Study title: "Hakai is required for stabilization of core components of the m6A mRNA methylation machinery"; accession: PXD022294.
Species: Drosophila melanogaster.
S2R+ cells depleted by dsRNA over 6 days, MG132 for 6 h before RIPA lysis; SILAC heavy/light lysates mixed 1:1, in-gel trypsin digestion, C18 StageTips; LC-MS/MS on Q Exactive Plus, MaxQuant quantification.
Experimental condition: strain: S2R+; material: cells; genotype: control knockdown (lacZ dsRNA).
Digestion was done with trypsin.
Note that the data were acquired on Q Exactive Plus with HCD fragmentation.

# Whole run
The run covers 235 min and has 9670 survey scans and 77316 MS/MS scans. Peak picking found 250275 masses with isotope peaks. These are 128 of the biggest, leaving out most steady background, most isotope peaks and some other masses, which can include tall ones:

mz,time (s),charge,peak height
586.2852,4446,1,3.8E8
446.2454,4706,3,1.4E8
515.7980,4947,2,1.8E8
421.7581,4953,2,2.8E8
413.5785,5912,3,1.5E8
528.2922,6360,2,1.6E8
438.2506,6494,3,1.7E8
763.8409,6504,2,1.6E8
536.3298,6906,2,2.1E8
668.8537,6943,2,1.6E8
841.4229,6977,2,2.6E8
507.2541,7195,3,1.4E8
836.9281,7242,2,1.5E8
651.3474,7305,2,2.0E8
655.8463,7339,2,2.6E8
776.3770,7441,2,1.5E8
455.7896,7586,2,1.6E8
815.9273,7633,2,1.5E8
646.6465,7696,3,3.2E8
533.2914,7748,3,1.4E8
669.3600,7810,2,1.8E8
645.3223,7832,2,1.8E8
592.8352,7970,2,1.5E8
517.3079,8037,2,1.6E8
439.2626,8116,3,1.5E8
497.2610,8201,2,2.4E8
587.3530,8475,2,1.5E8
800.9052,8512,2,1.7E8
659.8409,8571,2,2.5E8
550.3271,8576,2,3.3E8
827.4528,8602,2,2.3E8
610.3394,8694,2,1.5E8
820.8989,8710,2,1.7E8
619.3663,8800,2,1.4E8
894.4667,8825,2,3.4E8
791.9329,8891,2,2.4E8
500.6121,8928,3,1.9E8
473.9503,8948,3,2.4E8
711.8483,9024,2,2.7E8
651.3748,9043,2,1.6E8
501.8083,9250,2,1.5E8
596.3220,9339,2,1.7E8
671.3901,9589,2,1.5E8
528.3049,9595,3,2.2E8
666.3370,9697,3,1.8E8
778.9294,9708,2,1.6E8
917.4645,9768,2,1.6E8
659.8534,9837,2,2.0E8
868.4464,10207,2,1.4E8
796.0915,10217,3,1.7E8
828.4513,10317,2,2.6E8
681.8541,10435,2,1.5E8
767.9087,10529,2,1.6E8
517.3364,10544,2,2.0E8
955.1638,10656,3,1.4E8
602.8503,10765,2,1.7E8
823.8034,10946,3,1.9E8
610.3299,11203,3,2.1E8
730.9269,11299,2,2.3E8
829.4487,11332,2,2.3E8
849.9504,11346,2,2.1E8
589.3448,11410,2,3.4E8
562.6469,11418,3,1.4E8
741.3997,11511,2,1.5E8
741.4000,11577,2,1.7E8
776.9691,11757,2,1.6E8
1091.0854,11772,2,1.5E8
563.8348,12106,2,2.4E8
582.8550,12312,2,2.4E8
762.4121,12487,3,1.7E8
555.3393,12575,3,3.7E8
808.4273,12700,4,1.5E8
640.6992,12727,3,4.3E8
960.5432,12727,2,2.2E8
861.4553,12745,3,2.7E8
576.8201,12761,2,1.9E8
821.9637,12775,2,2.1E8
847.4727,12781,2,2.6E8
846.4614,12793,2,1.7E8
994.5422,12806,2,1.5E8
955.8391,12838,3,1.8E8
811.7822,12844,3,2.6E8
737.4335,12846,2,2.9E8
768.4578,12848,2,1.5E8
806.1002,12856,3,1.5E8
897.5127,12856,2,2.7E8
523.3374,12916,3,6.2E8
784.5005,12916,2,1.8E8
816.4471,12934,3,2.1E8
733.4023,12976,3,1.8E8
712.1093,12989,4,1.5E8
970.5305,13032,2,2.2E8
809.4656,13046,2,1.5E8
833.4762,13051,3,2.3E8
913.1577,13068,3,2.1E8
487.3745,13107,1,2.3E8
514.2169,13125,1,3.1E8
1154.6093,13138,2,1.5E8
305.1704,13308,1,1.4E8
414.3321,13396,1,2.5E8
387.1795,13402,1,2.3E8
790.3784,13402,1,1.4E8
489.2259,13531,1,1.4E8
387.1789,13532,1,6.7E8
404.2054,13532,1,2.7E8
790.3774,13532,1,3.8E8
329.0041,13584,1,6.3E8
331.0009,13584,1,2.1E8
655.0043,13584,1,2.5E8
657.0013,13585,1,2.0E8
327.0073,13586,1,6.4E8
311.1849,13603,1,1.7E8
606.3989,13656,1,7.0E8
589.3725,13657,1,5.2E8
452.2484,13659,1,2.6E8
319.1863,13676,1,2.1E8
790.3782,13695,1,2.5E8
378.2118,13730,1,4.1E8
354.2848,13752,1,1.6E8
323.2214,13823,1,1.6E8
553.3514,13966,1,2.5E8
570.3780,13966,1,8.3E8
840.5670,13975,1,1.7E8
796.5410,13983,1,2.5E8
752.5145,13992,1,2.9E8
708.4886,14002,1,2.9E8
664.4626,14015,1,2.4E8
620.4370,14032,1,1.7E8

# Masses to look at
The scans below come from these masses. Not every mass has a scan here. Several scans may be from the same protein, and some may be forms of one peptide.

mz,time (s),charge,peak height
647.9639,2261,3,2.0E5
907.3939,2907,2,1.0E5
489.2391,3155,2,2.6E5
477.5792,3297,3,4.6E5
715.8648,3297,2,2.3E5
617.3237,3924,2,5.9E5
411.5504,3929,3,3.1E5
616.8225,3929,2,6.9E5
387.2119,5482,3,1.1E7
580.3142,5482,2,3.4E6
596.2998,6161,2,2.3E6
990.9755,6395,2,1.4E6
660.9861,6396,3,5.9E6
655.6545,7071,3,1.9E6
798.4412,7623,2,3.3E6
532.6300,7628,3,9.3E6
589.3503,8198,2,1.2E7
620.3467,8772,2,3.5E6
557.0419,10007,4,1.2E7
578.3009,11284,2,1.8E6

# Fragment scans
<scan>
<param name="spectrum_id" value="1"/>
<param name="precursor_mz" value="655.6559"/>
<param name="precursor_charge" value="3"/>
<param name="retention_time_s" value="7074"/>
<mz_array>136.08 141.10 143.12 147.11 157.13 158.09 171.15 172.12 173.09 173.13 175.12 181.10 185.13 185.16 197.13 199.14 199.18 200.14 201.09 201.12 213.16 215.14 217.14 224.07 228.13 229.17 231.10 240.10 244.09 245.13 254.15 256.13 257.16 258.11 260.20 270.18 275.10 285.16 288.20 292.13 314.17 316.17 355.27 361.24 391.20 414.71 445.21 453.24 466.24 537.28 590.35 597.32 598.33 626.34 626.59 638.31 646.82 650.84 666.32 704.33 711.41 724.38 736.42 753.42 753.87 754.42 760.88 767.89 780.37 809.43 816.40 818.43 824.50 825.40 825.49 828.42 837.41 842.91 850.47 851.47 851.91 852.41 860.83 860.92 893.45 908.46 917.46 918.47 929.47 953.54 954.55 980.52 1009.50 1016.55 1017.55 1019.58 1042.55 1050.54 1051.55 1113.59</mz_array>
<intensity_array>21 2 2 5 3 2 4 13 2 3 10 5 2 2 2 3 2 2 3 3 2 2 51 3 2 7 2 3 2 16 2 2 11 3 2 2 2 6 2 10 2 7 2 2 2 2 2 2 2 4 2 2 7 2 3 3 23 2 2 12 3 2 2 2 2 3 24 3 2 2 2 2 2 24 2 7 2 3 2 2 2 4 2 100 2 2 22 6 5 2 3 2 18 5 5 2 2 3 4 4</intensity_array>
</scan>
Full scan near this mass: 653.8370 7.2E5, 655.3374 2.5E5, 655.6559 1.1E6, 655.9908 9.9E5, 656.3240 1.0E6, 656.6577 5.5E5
Peak assignments:
- 860.92: y14(2+)
- 217.14: a2
- 760.88: y12(2+)
- 825.40: y13(2+)
- 646.82: y10(2+)
- 917.46: y15(2+)
- 136.08: imm Y
- 245.13: b2
- 704.33: y11(2+)
- 292.13: int(YQ)
- 175.12: y1
- 316.17: b3
- 852.41: y14-NH3(2+)
- 537.28: y4
- 638.31: y10-NH3(2+)
- 201.09: int(AE)
- 157.13: int(LA-CO)
- 908.46: y15-H2O(2+)
- 893.45: y7
- 314.17: int(LAE)
- 816.40: y13-H2O(2+)
- 780.37: y6
- 173.09: int(AE-CO)
- 666.32: y5
- 851.91: y14-H2O(2+)
- 466.24: y3
- 244.09: int(NE)
- 445.21: b4
- 185.13: int(LA)
- 200.14: int(LN-CO)
- 228.13: int(LN)
- 158.09: y1-NH3
Best candidate: MLAEIDNRELNEAYQR 99%
Further peaks fit a co-eluting peptide: VVAITPQEIADR/2 at m/z 656.37, with b2 199.14, b3 270.18, y7 828.42, y8 929.47, y9 1042.55, y10 1113.59

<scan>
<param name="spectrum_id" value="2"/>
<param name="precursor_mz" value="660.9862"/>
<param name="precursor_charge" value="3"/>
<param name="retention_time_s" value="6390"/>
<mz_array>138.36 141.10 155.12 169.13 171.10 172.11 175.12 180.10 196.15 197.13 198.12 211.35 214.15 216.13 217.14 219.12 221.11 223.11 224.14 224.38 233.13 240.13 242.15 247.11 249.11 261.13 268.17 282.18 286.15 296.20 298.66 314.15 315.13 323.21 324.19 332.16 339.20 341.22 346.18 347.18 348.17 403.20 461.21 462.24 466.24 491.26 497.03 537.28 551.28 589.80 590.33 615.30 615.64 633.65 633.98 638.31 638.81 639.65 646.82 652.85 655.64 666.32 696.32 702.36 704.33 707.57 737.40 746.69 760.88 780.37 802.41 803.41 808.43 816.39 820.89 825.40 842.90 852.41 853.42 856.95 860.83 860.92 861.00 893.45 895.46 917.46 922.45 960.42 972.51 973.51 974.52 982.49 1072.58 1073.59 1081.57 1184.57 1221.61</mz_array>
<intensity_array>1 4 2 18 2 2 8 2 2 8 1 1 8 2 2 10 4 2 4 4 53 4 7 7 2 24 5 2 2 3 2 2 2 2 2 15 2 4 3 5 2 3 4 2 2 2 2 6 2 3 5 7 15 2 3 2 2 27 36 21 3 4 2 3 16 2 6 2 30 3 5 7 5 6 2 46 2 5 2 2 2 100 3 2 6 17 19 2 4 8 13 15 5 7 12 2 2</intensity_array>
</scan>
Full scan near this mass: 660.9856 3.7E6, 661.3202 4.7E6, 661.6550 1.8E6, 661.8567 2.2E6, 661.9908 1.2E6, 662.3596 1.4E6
Against scan 1, the neutral mass is about 15.99 Da heavier. Shared peaks include that scan's y6, y7, y10(2+), y11(2+), y12(2+), y13(2+), y14(2+) and y15(2+). Moved by the same mass: scan 1's b2 to 261.13, b3 to 332.16, b4 to 461.21.
Peak assignments:
- 860.92: y14(2+)
- 233.13: a2
- 825.40: y13(2+)
- 646.82: y10(2+)
- 760.88: y12(2+)
- 639.65: prec-CH4SO(3+)
- 261.13: b2
- 917.46: y15(2+)
- 704.33: y11(2+)
- 332.16: b3
- 175.12: y1
- 197.13: b2-CH4SO
- 895.46: b8-CH4SO
- 816.39: y13-H2O(2+)
- 537.28: y4
- 852.41: y14-NH3(2+)
- 268.17: b3-CH4SO
- 666.32: y5
- 461.21: b4
- 780.37: y6
- 589.80: y9(2+)
- 466.24: y3
- 286.15: y2-NH3
- 893.45: y7
- 314.15: b3-H2O
- 638.81: y10-NH3(2+) iso1
- 638.31: y10-NH3(2+)
- 1184.57: b10-NH3
Best candidate: M(ox)LAEIDNRELNEAYQR 99%

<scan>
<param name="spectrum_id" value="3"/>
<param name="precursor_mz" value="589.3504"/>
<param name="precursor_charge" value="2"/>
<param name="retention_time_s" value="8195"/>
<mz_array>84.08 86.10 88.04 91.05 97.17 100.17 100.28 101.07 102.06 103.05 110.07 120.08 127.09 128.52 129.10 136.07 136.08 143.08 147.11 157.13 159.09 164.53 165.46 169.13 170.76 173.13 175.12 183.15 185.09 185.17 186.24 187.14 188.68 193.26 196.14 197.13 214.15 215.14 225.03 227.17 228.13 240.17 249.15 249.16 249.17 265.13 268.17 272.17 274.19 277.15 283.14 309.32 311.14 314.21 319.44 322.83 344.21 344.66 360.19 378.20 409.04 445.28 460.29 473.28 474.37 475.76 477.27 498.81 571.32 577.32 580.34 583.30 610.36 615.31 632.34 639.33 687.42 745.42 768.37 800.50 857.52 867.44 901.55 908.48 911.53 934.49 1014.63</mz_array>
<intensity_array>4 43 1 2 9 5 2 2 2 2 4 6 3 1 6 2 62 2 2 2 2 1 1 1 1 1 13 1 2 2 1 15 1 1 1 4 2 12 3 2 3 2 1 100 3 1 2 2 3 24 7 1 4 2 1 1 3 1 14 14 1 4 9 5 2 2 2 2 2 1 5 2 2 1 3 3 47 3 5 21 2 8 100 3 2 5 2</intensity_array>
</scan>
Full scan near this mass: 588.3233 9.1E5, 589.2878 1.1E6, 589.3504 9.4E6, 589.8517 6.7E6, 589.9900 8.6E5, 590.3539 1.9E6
Peak assignments:
- 249.16: a2
- 901.55: y8
- 136.08: imm Y
- 687.42: y6
- 86.10: imm L/I
- 277.15: b2
- 800.50: y7
- 187.14: int(IT-CO)
- 378.20: b3
- 360.19: b3-H2O
- 175.12: y1
- 215.14: int(IT)
- 460.29: y4
- 473.28: b4-H2O
- 580.34: prec-H2O(2+)
- 197.13: int(IT-H2O)
- 274.19: y2
- 344.21: y6(2+)
- 228.13: int(VQ)
- 314.21: int(TIV)
- 101.07: imm Q
- 498.81: y9-H2O(2+)
- 571.32: y5-NH3
- 1014.63: y9
Best candidate: YITIVQSVVR 99%

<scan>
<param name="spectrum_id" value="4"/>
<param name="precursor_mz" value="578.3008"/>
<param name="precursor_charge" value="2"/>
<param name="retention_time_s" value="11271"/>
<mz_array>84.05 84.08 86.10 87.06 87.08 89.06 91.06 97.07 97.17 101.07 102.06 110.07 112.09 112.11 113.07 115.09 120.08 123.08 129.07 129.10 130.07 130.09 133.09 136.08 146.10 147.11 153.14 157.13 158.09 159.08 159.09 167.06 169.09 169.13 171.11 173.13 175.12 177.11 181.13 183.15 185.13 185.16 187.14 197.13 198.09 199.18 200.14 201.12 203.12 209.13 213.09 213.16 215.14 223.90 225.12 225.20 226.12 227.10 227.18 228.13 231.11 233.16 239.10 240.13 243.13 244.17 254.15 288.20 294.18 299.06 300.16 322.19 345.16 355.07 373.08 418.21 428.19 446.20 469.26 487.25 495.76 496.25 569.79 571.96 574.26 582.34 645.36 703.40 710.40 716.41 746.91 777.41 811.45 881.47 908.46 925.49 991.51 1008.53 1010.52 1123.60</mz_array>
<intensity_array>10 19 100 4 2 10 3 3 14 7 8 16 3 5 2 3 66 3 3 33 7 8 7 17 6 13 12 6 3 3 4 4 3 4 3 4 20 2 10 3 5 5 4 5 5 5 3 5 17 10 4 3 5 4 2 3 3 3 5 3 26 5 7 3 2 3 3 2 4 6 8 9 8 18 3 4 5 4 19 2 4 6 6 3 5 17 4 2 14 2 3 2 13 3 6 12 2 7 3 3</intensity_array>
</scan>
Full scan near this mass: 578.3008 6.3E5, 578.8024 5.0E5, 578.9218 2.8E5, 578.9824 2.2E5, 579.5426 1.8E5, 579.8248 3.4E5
Peak assignments:
- 86.10: imm L/I
- 120.08: imm F
- 231.11: b2
- 175.12: y1
- 469.26: y3
- 203.12: a2
- 582.34: y4
- 710.40: y5
- 811.45: y6
- 925.49: y7
- 84.05: imm Q-NH3
- 322.19: y2
- 345.16: b3
- 101.07: imm Q
- 146.10: a1
- 908.46: y7-NH3
- 569.79: prec-NH3(2+)
- 428.19: b4-H2O
- 574.26: b5
- 87.06: imm N
- 446.20: b4
- 418.21: a4
- 112.09: imm R-NH3
- 158.09: y1-NH3
Best candidate: (+26)-FGNTQIFFR 45%

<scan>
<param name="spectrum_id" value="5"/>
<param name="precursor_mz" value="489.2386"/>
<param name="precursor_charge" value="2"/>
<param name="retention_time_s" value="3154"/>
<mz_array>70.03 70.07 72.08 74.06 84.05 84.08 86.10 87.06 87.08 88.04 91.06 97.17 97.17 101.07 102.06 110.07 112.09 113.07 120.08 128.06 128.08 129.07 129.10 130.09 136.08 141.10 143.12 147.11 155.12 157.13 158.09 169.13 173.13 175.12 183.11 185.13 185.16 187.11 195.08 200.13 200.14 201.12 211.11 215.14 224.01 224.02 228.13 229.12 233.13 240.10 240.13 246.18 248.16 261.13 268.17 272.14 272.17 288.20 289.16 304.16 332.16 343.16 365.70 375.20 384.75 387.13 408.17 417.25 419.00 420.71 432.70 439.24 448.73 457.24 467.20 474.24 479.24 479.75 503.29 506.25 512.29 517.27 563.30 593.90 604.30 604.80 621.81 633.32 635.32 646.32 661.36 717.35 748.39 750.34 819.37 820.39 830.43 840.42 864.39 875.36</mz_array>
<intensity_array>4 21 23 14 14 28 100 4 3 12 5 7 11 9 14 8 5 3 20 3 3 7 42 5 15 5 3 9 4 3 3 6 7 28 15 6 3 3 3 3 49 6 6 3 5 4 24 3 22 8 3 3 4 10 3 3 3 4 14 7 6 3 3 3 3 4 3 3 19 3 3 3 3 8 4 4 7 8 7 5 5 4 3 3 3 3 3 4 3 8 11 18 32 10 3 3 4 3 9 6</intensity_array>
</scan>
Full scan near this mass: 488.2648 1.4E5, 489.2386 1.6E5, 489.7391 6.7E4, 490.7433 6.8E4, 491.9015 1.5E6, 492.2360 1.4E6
Compared with scan 2, the neutral mass is about 1003.47 Da lighter. Shared peaks include scan 2's b2, b3 and y1.
Peak assignments:
- 86.10: imm L/I
- 175.12: y1
- 233.13: a2
- 717.35: y6
- 102.06: imm E
- 84.05: imm E-H2O
- 289.16: y2
- 88.04: imm D
- 261.13: b2
- 457.24: prec-CH4SO(2+)
- 646.32: y5
- 332.16: b3
- 112.09: imm R-NH3
- 517.27: y4
- 87.06: imm N
- 830.43: y7
- 343.16: int(IDN)
- 158.09: y1-NH3
- 268.17: b3-CH4SO
- 272.14: y2-NH3
Best candidate: M(ox)LAEIDNR 99%

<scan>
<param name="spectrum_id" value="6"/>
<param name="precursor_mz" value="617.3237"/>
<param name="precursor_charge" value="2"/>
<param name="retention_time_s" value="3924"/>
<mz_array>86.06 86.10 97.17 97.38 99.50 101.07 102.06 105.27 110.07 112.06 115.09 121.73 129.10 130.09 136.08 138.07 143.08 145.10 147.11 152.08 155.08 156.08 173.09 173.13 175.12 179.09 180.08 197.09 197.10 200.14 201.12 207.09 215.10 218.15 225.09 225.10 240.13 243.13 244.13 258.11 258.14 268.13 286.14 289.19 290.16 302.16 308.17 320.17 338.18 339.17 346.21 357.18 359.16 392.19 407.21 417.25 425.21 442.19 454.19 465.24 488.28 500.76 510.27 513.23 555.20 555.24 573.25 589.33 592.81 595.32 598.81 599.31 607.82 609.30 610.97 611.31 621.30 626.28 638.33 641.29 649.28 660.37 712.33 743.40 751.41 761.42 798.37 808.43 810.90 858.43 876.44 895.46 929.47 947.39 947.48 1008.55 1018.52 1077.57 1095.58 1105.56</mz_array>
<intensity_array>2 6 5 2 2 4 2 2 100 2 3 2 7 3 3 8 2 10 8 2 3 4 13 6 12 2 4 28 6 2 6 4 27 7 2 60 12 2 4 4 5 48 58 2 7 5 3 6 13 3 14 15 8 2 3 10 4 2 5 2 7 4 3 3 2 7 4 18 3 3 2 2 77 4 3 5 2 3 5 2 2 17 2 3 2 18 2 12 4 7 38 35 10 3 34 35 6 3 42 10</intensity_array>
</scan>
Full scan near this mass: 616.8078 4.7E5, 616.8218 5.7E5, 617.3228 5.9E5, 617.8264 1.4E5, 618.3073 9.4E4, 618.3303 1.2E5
Peak assignments:
- 110.07: imm H
- 607.82: prec-H2O(2+)
- 225.10: b2
- 1095.58: y10
- 1008.55: y9
- 895.46: y8
- 338.18: b3
- 240.13: int(ISG-H2O)
- 808.43: y7
- 175.12: y1
- 201.12: int(SI)
- 86.10: imm L/I
- 197.10: a2
- 173.13: int(SI-CO)
- 320.17: b3-H2O
- 638.33: y5
- 258.14: int(ISG)
- 207.09: b2-H2O
- 425.21: b4
- 101.07: imm Q
- 136.08: imm Y
- 1077.57: y10-H2O
- 595.32: b6
- 407.21: b4-H2O
- 510.27: y4
- 751.41: y6
- 392.19: y3-NH3
- 621.30: y5-NH3
Best candidate: HSISGIQTYAR as its M+1 isotope 99%

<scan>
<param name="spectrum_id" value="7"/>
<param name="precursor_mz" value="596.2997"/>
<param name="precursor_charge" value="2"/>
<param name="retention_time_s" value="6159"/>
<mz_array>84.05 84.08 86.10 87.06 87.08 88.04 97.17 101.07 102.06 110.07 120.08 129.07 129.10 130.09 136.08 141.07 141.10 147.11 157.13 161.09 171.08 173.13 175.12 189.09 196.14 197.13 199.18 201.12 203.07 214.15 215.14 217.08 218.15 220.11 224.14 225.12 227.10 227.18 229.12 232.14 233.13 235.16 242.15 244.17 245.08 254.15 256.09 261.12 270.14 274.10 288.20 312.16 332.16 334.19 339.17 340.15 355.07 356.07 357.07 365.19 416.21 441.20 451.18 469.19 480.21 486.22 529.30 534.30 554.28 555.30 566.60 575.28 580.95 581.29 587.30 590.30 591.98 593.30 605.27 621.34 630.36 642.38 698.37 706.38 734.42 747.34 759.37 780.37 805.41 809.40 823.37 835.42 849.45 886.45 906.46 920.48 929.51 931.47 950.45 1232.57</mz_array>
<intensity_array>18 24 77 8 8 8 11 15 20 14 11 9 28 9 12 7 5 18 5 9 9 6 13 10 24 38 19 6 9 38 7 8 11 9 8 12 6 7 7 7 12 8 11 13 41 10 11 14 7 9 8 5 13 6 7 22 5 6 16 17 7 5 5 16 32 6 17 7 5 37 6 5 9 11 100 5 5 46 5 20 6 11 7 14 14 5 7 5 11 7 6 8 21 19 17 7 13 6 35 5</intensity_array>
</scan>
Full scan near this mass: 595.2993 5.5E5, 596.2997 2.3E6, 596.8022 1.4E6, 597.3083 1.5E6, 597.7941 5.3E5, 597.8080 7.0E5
Peak assignments:
- 587.30: prec-H2O(2+)
- 86.10: imm L/I
- 593.30: y5
- 214.15: a2
- 950.45: y8
- 480.21: y4
- 129.10: y1-H2O
- 84.08: imm K-NH3
- 340.15: b3-NH3
- 102.06: imm E
- 886.45: y8-CH4SO
- 84.05: imm E-H2O
- 147.11: y1
- 529.30: y5-CH4SO
- 365.19: y3
- 469.19: b4-NH3
- 101.07: a1
- 706.38: y6
- 225.12: b2-NH3
- 642.38: y6-CH4SO
- 218.15: y2
- 242.15: b2
- 130.09: y1-NH3
- 224.14: b2-H2O
- 88.04: imm D
- 835.42: y7
- 416.21: y4-CH4SO
- 339.17: b3-H2O
- 809.40: b7-H2O
- 201.12: y2-NH3
- 486.22: b4
- 575.28: y5-H2O
Best candidate: QIDEIIDM(ox)AK 99%
Further peaks fit a co-eluting peptide: DSAADLSPYVR/2 at m/z 597.29, with y1 175.12, b2 203.07, b3 274.10, y4 534.30, y5 621.34, y6 734.42, y7 849.45, y8 920.48

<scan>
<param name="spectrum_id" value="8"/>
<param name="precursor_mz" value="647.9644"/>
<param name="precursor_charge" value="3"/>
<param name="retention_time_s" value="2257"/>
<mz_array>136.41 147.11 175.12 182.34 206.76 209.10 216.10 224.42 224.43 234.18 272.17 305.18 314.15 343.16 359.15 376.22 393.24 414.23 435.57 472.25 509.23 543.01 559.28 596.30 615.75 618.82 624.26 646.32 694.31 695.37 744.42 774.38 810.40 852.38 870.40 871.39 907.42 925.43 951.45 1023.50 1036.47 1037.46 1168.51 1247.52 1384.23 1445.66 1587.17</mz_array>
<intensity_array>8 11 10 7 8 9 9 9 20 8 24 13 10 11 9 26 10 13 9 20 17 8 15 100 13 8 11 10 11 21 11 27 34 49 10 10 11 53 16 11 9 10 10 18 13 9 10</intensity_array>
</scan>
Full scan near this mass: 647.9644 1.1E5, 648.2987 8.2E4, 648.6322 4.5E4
Peak assignments:
- 596.30: y6
- 925.43: y9
- 810.40: y8
- 774.38: b8
- 376.22: y4
- 695.37: y7
- 472.25: b5
- 1247.52: b12
- 509.23: b10(2+)
- 559.28: b6
- 305.18: y3
- 615.75: b12-NH3(2+)
- 907.42: y9-H2O
- 624.26: b12(2+)
- 147.11: y1
- 870.40: b9-H2O
- 646.32: b7
- 1168.51: y11
- 871.39: b9-NH3
- 216.10: int(SQ)
Best candidate: KASNASSQNEDDVGYASAK 99%

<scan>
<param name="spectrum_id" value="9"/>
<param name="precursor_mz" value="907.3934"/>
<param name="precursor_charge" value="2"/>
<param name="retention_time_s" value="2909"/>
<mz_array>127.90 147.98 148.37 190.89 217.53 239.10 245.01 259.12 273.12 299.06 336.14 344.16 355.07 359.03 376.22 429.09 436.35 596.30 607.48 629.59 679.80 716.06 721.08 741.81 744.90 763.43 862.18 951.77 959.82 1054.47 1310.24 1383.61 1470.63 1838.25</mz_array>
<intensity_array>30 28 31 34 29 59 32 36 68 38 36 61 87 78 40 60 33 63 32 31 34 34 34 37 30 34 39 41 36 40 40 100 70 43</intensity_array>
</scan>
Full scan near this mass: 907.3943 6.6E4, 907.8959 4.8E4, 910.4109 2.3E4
Compared with scan 8, this peptide measures about 128.10 Da lighter. Shared peaks include scan 8's y4 and y6. Shifted by that mass: that scan's b5 to 344.16 (b4 here).
Peak assignments:
- 1383.61: y13
- 1470.63: y14
- 273.12: b3
- 596.30: y6
- 344.16: b4
- 1054.47: y10
- 376.22: y4
Best candidate: ASNASSQNEDDVGYASAK 90%

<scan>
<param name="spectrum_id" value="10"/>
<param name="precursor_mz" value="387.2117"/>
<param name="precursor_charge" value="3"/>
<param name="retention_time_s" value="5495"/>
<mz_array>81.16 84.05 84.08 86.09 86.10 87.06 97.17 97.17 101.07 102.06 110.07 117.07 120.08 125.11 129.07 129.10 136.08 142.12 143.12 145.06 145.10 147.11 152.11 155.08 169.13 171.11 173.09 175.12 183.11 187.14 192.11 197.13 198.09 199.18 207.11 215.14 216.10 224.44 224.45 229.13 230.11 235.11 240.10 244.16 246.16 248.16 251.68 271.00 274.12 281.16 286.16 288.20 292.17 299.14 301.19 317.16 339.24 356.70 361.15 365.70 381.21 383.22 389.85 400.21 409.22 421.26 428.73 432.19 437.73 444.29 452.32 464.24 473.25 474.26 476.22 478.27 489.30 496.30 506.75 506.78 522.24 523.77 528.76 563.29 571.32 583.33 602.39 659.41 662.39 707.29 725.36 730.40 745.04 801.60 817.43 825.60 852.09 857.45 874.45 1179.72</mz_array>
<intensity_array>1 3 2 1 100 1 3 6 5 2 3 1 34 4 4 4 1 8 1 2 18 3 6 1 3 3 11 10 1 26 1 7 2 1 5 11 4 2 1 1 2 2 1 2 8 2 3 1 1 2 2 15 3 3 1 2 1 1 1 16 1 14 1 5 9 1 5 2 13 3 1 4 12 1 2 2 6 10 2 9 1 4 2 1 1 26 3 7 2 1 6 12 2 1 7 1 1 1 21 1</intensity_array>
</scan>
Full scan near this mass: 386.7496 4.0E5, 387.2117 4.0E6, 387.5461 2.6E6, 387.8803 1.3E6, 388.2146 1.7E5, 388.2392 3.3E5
Peak assignments:
- 86.10: imm L/I
- 120.08: imm F
- 583.33: y5
- 187.14: a2
- 874.45: y8
- 145.10: int(TA-CO)
- 365.70: y6(2+)
- 383.22: y3
- 437.73: y8(2+)
- 473.25: y9(2+)
- 730.40: y6
- 215.14: b2
- 173.09: int(TA)
- 496.30: y4
- 175.12: y1
- 409.22: y7(2+)
- 246.16: y2
- 197.13: b2-H2O
- 817.43: y7
- 207.11: int(SF-CO)
- 101.07: int(AG-CO)
- 428.73: y8-H2O(2+)
- 400.21: y7-H2O(2+)
- 129.07: int(AG)
- 464.24: y9-H2O(2+)
- 523.77: y10(2+)
- 216.10: int(AGS)
- 292.17: y5(2+)
- 110.07: imm H
- 198.09: int(AGS-H2O)
- 235.11: int(SF)
- 145.06: int(GS)
- 230.11: int(TAG)
- 155.08: int(TA-H2O)
- 356.70: y6-H2O(2+)
- 192.11: y3(2+)
- 229.13: y2-NH3
- 381.21: prec-H2O(3+)
- 117.07: int(GS-CO)
Best candidate: LTAGSFSLHAR 99%

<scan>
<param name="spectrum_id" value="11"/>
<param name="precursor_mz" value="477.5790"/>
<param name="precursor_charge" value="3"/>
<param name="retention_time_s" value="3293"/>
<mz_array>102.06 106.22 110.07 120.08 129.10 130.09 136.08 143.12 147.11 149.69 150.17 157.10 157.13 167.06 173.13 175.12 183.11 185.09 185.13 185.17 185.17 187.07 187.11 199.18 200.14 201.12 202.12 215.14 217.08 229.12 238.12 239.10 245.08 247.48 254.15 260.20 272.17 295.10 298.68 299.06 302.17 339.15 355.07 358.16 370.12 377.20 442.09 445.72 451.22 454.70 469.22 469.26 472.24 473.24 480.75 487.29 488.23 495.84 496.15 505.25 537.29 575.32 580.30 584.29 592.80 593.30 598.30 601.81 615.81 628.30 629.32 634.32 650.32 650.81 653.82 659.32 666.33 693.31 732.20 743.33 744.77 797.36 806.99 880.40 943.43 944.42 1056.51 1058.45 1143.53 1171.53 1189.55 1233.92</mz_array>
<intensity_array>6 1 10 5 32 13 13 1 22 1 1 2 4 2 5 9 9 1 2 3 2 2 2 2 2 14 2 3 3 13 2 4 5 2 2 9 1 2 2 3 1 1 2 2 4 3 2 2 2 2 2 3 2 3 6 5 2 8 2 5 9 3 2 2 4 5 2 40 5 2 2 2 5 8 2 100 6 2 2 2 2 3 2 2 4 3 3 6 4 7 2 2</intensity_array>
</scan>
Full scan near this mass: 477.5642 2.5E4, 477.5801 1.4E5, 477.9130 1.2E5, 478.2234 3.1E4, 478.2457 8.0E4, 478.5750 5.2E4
Peak assignments:
- 659.32: y11(2+)
- 601.81: y10(2+)
- 129.10: y1-H2O
- 147.11: y1
- 201.12: a2
- 229.12: b2
- 130.09: y1-NH3
- 537.29: y9(2+)
- 260.20: y2
- 650.81: y11-NH3(2+)
- 1171.53: b10
- 102.06: imm E
- 480.75: y8(2+)
- 650.32: y11-H2O(2+)
- 593.30: y10-NH3(2+)
- 245.08: int(DE)
- 592.80: y10-H2O(2+)
- 217.08: int(DE-CO)
- 575.32: y5
- 472.24: y8-NH3(2+)
- 358.16: b3
Best candidate: IDELNRDNSNLK 99%

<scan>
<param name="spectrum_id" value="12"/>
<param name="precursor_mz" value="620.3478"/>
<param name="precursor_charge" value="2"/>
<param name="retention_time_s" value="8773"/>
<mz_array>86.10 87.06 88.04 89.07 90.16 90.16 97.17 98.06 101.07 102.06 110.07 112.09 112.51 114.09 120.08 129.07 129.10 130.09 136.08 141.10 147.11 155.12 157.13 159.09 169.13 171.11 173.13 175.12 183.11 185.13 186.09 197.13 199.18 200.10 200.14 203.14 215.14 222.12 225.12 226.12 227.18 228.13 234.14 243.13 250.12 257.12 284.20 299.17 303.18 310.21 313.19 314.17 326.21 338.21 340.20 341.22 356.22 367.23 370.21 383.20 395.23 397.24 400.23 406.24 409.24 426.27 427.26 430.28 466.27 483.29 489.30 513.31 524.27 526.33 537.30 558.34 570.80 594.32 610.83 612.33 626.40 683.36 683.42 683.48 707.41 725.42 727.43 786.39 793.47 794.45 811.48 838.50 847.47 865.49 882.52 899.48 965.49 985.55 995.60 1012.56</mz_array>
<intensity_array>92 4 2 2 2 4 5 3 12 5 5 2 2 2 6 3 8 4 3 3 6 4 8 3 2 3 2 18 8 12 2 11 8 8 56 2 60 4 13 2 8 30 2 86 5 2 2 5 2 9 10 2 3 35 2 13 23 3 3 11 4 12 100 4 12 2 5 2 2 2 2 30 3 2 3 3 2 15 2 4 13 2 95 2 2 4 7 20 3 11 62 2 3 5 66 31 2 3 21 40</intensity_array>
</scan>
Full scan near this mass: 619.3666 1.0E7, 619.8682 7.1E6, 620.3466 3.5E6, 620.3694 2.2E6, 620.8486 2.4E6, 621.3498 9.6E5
Peak assignments:
- 86.10: imm L/I
- 200.14: a2
- 1012.56: y8
- 899.48: y7
- 228.13: b2
- 786.39: y6
- 175.12: y1
- 341.22: b3
- 101.07: imm Q
- 87.06: a1
- 558.34: y5
- 430.28: y4
- 112.09: imm R-NH3
Best candidate: NIIIC(nem)QAAIR 99%
Further peaks fit a co-eluting peptide: ELLAQGLLPQR/2 at m/z 619.37, with b2 243.13, y2 303.18, b3 356.22, y3 400.23, b4 427.26, y4 513.31, b6 612.33, y5 626.40, y6 683.42, b7 725.42, y7 811.48, y8 882.52, y9 995.60

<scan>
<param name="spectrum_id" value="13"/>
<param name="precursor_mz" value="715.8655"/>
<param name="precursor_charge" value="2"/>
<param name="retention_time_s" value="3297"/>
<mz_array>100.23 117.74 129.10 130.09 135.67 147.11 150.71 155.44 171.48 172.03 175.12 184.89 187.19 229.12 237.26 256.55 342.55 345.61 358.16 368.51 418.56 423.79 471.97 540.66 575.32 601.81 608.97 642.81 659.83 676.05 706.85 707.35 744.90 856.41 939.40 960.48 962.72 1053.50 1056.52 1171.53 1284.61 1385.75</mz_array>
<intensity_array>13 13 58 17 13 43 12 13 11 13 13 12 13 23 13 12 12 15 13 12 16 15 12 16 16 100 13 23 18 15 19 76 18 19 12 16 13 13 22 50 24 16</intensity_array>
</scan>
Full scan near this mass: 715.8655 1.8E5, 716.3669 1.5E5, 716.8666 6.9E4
The same neutral mass as scan 11, in a different charge state and at about the same time. The peaks in common include scan 11's b2, b3, b10, y1, y5 and y10(2+).
Peak assignments:
- 601.81: y10(2+)
- 707.35: prec-NH3(2+)
- 129.10: y1-H2O
- 1171.53: b10
- 147.11: y1
- 1284.61: b11
- 642.81: b11(2+)
- 229.12: b2
- 856.41: b7
- 706.85: prec-H2O(2+)
- 130.09: y1-NH3
- 960.48: y8
- 575.32: y5
- 358.16: b3
Best candidate: IDELNRDNSNLK 99%

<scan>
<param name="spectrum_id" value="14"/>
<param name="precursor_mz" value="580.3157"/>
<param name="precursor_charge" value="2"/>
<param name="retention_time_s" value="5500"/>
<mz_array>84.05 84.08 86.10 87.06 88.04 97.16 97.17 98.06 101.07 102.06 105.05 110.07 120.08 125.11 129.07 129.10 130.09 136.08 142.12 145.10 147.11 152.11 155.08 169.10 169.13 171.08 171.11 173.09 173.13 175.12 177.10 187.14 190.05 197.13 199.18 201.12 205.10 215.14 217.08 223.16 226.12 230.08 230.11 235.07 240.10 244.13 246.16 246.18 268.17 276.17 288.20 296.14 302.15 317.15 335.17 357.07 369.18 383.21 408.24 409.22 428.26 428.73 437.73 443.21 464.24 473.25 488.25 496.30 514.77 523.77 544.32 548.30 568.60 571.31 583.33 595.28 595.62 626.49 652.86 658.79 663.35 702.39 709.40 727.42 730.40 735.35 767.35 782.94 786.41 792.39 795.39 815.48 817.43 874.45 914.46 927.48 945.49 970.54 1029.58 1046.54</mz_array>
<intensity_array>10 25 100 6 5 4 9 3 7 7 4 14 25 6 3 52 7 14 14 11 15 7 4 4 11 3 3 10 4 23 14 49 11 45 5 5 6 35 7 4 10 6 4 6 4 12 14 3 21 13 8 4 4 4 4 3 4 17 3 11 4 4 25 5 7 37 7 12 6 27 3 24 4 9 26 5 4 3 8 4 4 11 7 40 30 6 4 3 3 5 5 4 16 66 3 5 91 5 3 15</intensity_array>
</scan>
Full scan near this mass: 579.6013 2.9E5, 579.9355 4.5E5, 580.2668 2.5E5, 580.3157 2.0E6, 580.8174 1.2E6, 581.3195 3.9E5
Same neutral mass as scan 10, at another charge and at about the same time. The peaks in common include that scan's y5, y6, y7, y7(2+), y8, y8(2+), y9(2+) and y10(2+).
Peak assignments:
- 86.10: imm L/I
- 945.49: y9
- 874.45: y8
- 187.14: a2
- 197.13: b2-H2O
- 473.25: y9(2+)
- 215.14: b2
- 730.40: y6
- 523.77: y10(2+)
- 583.33: y5
- 437.73: y8(2+)
- 120.08: imm F
- 175.12: y1
- 268.17: b3-H2O
- 383.21: y3
- 817.43: y7
- 1046.54: y10
- 246.16: y2
- 110.07: imm H
- 496.30: y4
- 145.10: int(TA-CO)
- 409.22: y7(2+)
- 173.09: int(TA)
- 571.31: prec-H2O(2+)
- 464.24: y9-H2O(2+)
- 101.07: int(AG-CO)
- 514.77: y10-H2O(2+)
- 201.12: int(SL)
- 927.48: y9-H2O
- 428.73: y8-H2O(2+)
- 173.13: int(SL-CO)
- 155.08: int(TA-H2O)
- 230.11: int(TAG)
- 317.15: int(TAGS)
- 129.07: int(AG)
Best candidate: LTAGSFSLHAR 99%

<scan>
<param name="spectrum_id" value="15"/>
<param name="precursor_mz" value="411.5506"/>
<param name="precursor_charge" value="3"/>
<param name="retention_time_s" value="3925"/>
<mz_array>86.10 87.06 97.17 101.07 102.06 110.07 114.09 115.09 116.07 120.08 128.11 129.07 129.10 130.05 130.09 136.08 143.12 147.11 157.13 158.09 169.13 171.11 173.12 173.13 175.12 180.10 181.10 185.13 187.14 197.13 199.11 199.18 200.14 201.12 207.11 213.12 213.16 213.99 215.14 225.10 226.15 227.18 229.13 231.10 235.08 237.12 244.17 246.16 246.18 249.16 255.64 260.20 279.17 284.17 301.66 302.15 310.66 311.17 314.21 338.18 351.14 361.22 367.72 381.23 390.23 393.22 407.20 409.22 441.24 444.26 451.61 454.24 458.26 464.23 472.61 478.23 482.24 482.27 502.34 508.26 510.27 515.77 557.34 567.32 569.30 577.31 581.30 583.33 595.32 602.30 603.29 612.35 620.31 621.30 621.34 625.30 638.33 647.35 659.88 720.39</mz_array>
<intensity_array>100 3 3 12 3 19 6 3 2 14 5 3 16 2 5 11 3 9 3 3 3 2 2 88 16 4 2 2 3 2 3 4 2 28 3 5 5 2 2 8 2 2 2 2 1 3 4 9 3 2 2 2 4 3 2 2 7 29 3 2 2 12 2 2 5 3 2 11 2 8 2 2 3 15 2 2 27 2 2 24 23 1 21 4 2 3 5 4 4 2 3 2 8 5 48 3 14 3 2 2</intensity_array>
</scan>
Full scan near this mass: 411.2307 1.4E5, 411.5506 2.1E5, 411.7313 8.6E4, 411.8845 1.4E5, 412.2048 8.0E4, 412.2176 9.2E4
Peak assignments:
- 86.10: imm L/I
- 482.24: b5
- 510.27: y4
- 110.07: imm H
- 175.12: y1
- 464.23: b5-H2O
- 638.33: y5
- 101.07: imm Q
- 136.08: imm Y
- 409.22: y3
- 246.16: y2
- 620.31: y5-H2O
- 225.10: b2
- 310.66: y5-H2O(2+)
- 621.30: y5-NH3
- 595.32: b6
- 567.32: a6
- 158.09: y1-NH3
- 577.31: b6-H2O
- 338.18: b3
- 229.13: y2-NH3
- 454.24: a5
- 407.20: b4-H2O
- 255.64: y4(2+)
Best candidate: HSISGIQTYAR 99%

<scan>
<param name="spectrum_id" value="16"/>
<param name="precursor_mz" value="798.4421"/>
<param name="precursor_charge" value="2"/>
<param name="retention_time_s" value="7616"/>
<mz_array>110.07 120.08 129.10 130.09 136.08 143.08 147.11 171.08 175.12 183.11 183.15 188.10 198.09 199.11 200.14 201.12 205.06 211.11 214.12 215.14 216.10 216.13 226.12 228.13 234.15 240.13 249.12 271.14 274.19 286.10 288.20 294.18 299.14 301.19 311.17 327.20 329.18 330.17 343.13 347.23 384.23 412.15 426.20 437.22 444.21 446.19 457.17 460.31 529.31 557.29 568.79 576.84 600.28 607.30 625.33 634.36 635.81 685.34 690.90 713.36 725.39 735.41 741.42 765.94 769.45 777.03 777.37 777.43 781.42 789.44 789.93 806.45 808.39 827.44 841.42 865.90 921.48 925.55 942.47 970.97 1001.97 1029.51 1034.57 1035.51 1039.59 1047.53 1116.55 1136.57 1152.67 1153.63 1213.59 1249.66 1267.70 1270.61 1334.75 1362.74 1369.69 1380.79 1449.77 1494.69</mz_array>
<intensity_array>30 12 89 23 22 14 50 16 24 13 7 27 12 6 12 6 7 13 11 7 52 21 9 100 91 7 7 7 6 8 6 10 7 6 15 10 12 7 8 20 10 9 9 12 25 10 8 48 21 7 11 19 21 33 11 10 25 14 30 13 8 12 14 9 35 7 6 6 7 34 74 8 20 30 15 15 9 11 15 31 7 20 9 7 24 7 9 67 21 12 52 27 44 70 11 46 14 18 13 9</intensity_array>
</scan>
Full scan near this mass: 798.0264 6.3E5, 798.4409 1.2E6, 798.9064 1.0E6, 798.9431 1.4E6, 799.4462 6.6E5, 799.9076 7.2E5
Peak assignments:
- 228.13: int(IN)
- 234.15: y2
- 129.10: y1-H2O
- 789.93: prec-NH3(2+)
- 1136.57: b10
- 216.10: b2
- 147.11: y1
- 460.31: y4
- 1362.74: b12
- 1267.70: y11
- 769.45: y7
- 789.44: prec-H2O(2+)
- 690.90: y12(2+)
- 827.44: b7
- 188.10: a2
- 1249.66: b11
- 444.21: b4
- 1039.59: y9
- 130.09: y1-NH3
- 216.13: y2-H2O
- 1152.67: y10
- 347.23: y3
- 576.84: y10(2+)
- 1380.79: y12
- 311.17: b3-H2O
- 741.42: y13(2+)
- 1449.77: b13
- 183.11: int(LS-H2O)
- 198.09: b2-H2O
- 200.14: int(IN-CO)
- 329.18: b3
- 1334.75: a12
- 568.79: b10(2+)
- 925.55: y8
- 625.33: b11(2+)
- 634.36: y11(2+)
- 426.20: b4-H2O
- 725.39: b13(2+)
- 557.29: b5
- 215.14: int(TL)
- 330.17: int(TLD)
- 201.12: int(LS)
- 301.19: a3
Best candidate: NTLDINRPPDLLSK 99%

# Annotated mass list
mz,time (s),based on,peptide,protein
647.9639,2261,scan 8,KASNASSQNEDDVGYASAK,didum
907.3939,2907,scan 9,ASNASSQNEDDVGYASAK,didum
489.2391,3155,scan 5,M(ox)LAEIDNR,didum
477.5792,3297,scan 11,IDELNRDNSNLK,didum
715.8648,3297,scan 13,IDELNRDNSNLK,didum
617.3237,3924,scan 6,HSISGIQTYAR as its M+1 isotope,didum
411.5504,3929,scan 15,HSISGIQTYAR,didum
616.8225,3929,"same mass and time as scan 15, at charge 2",HSISGIQTYAR,didum
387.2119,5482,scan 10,LTAGSFSLHAR,didum
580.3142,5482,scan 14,LTAGSFSLHAR,didum
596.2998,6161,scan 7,QIDEIIDM(ox)AK,didum
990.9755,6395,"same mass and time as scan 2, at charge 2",M(ox)LAEIDNRELNEAYQR,didum
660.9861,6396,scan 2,M(ox)LAEIDNRELNEAYQR,didum
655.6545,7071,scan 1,MLAEIDNRELNEAYQR,didum
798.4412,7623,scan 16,NTLDINRPPDLLSK,didum
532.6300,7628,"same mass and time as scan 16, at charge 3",NTLDINRPPDLLSK,didum
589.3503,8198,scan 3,YITIVQSVVR,didum
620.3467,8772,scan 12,NIIIC(nem)QAAIR,didum
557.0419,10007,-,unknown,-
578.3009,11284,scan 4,(+26)-FGNTQIFFR (only a guess),"didum, if the peptide is right"

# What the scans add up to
- Scans 1, 2, 3, 5, 6, 7, 8, 9, 10, 11, 12, 13, 14, 15 and 16: 11 peptides of Dilute class unconventional myosin, isoform C (didum, A1Z6Z8). These scans cover residues 785-794, 855-865, 904-913, 952-963, 1045-1054, 1067-1082 and 1104-1147 of its 1800 residues. Scan 4 may belong here too.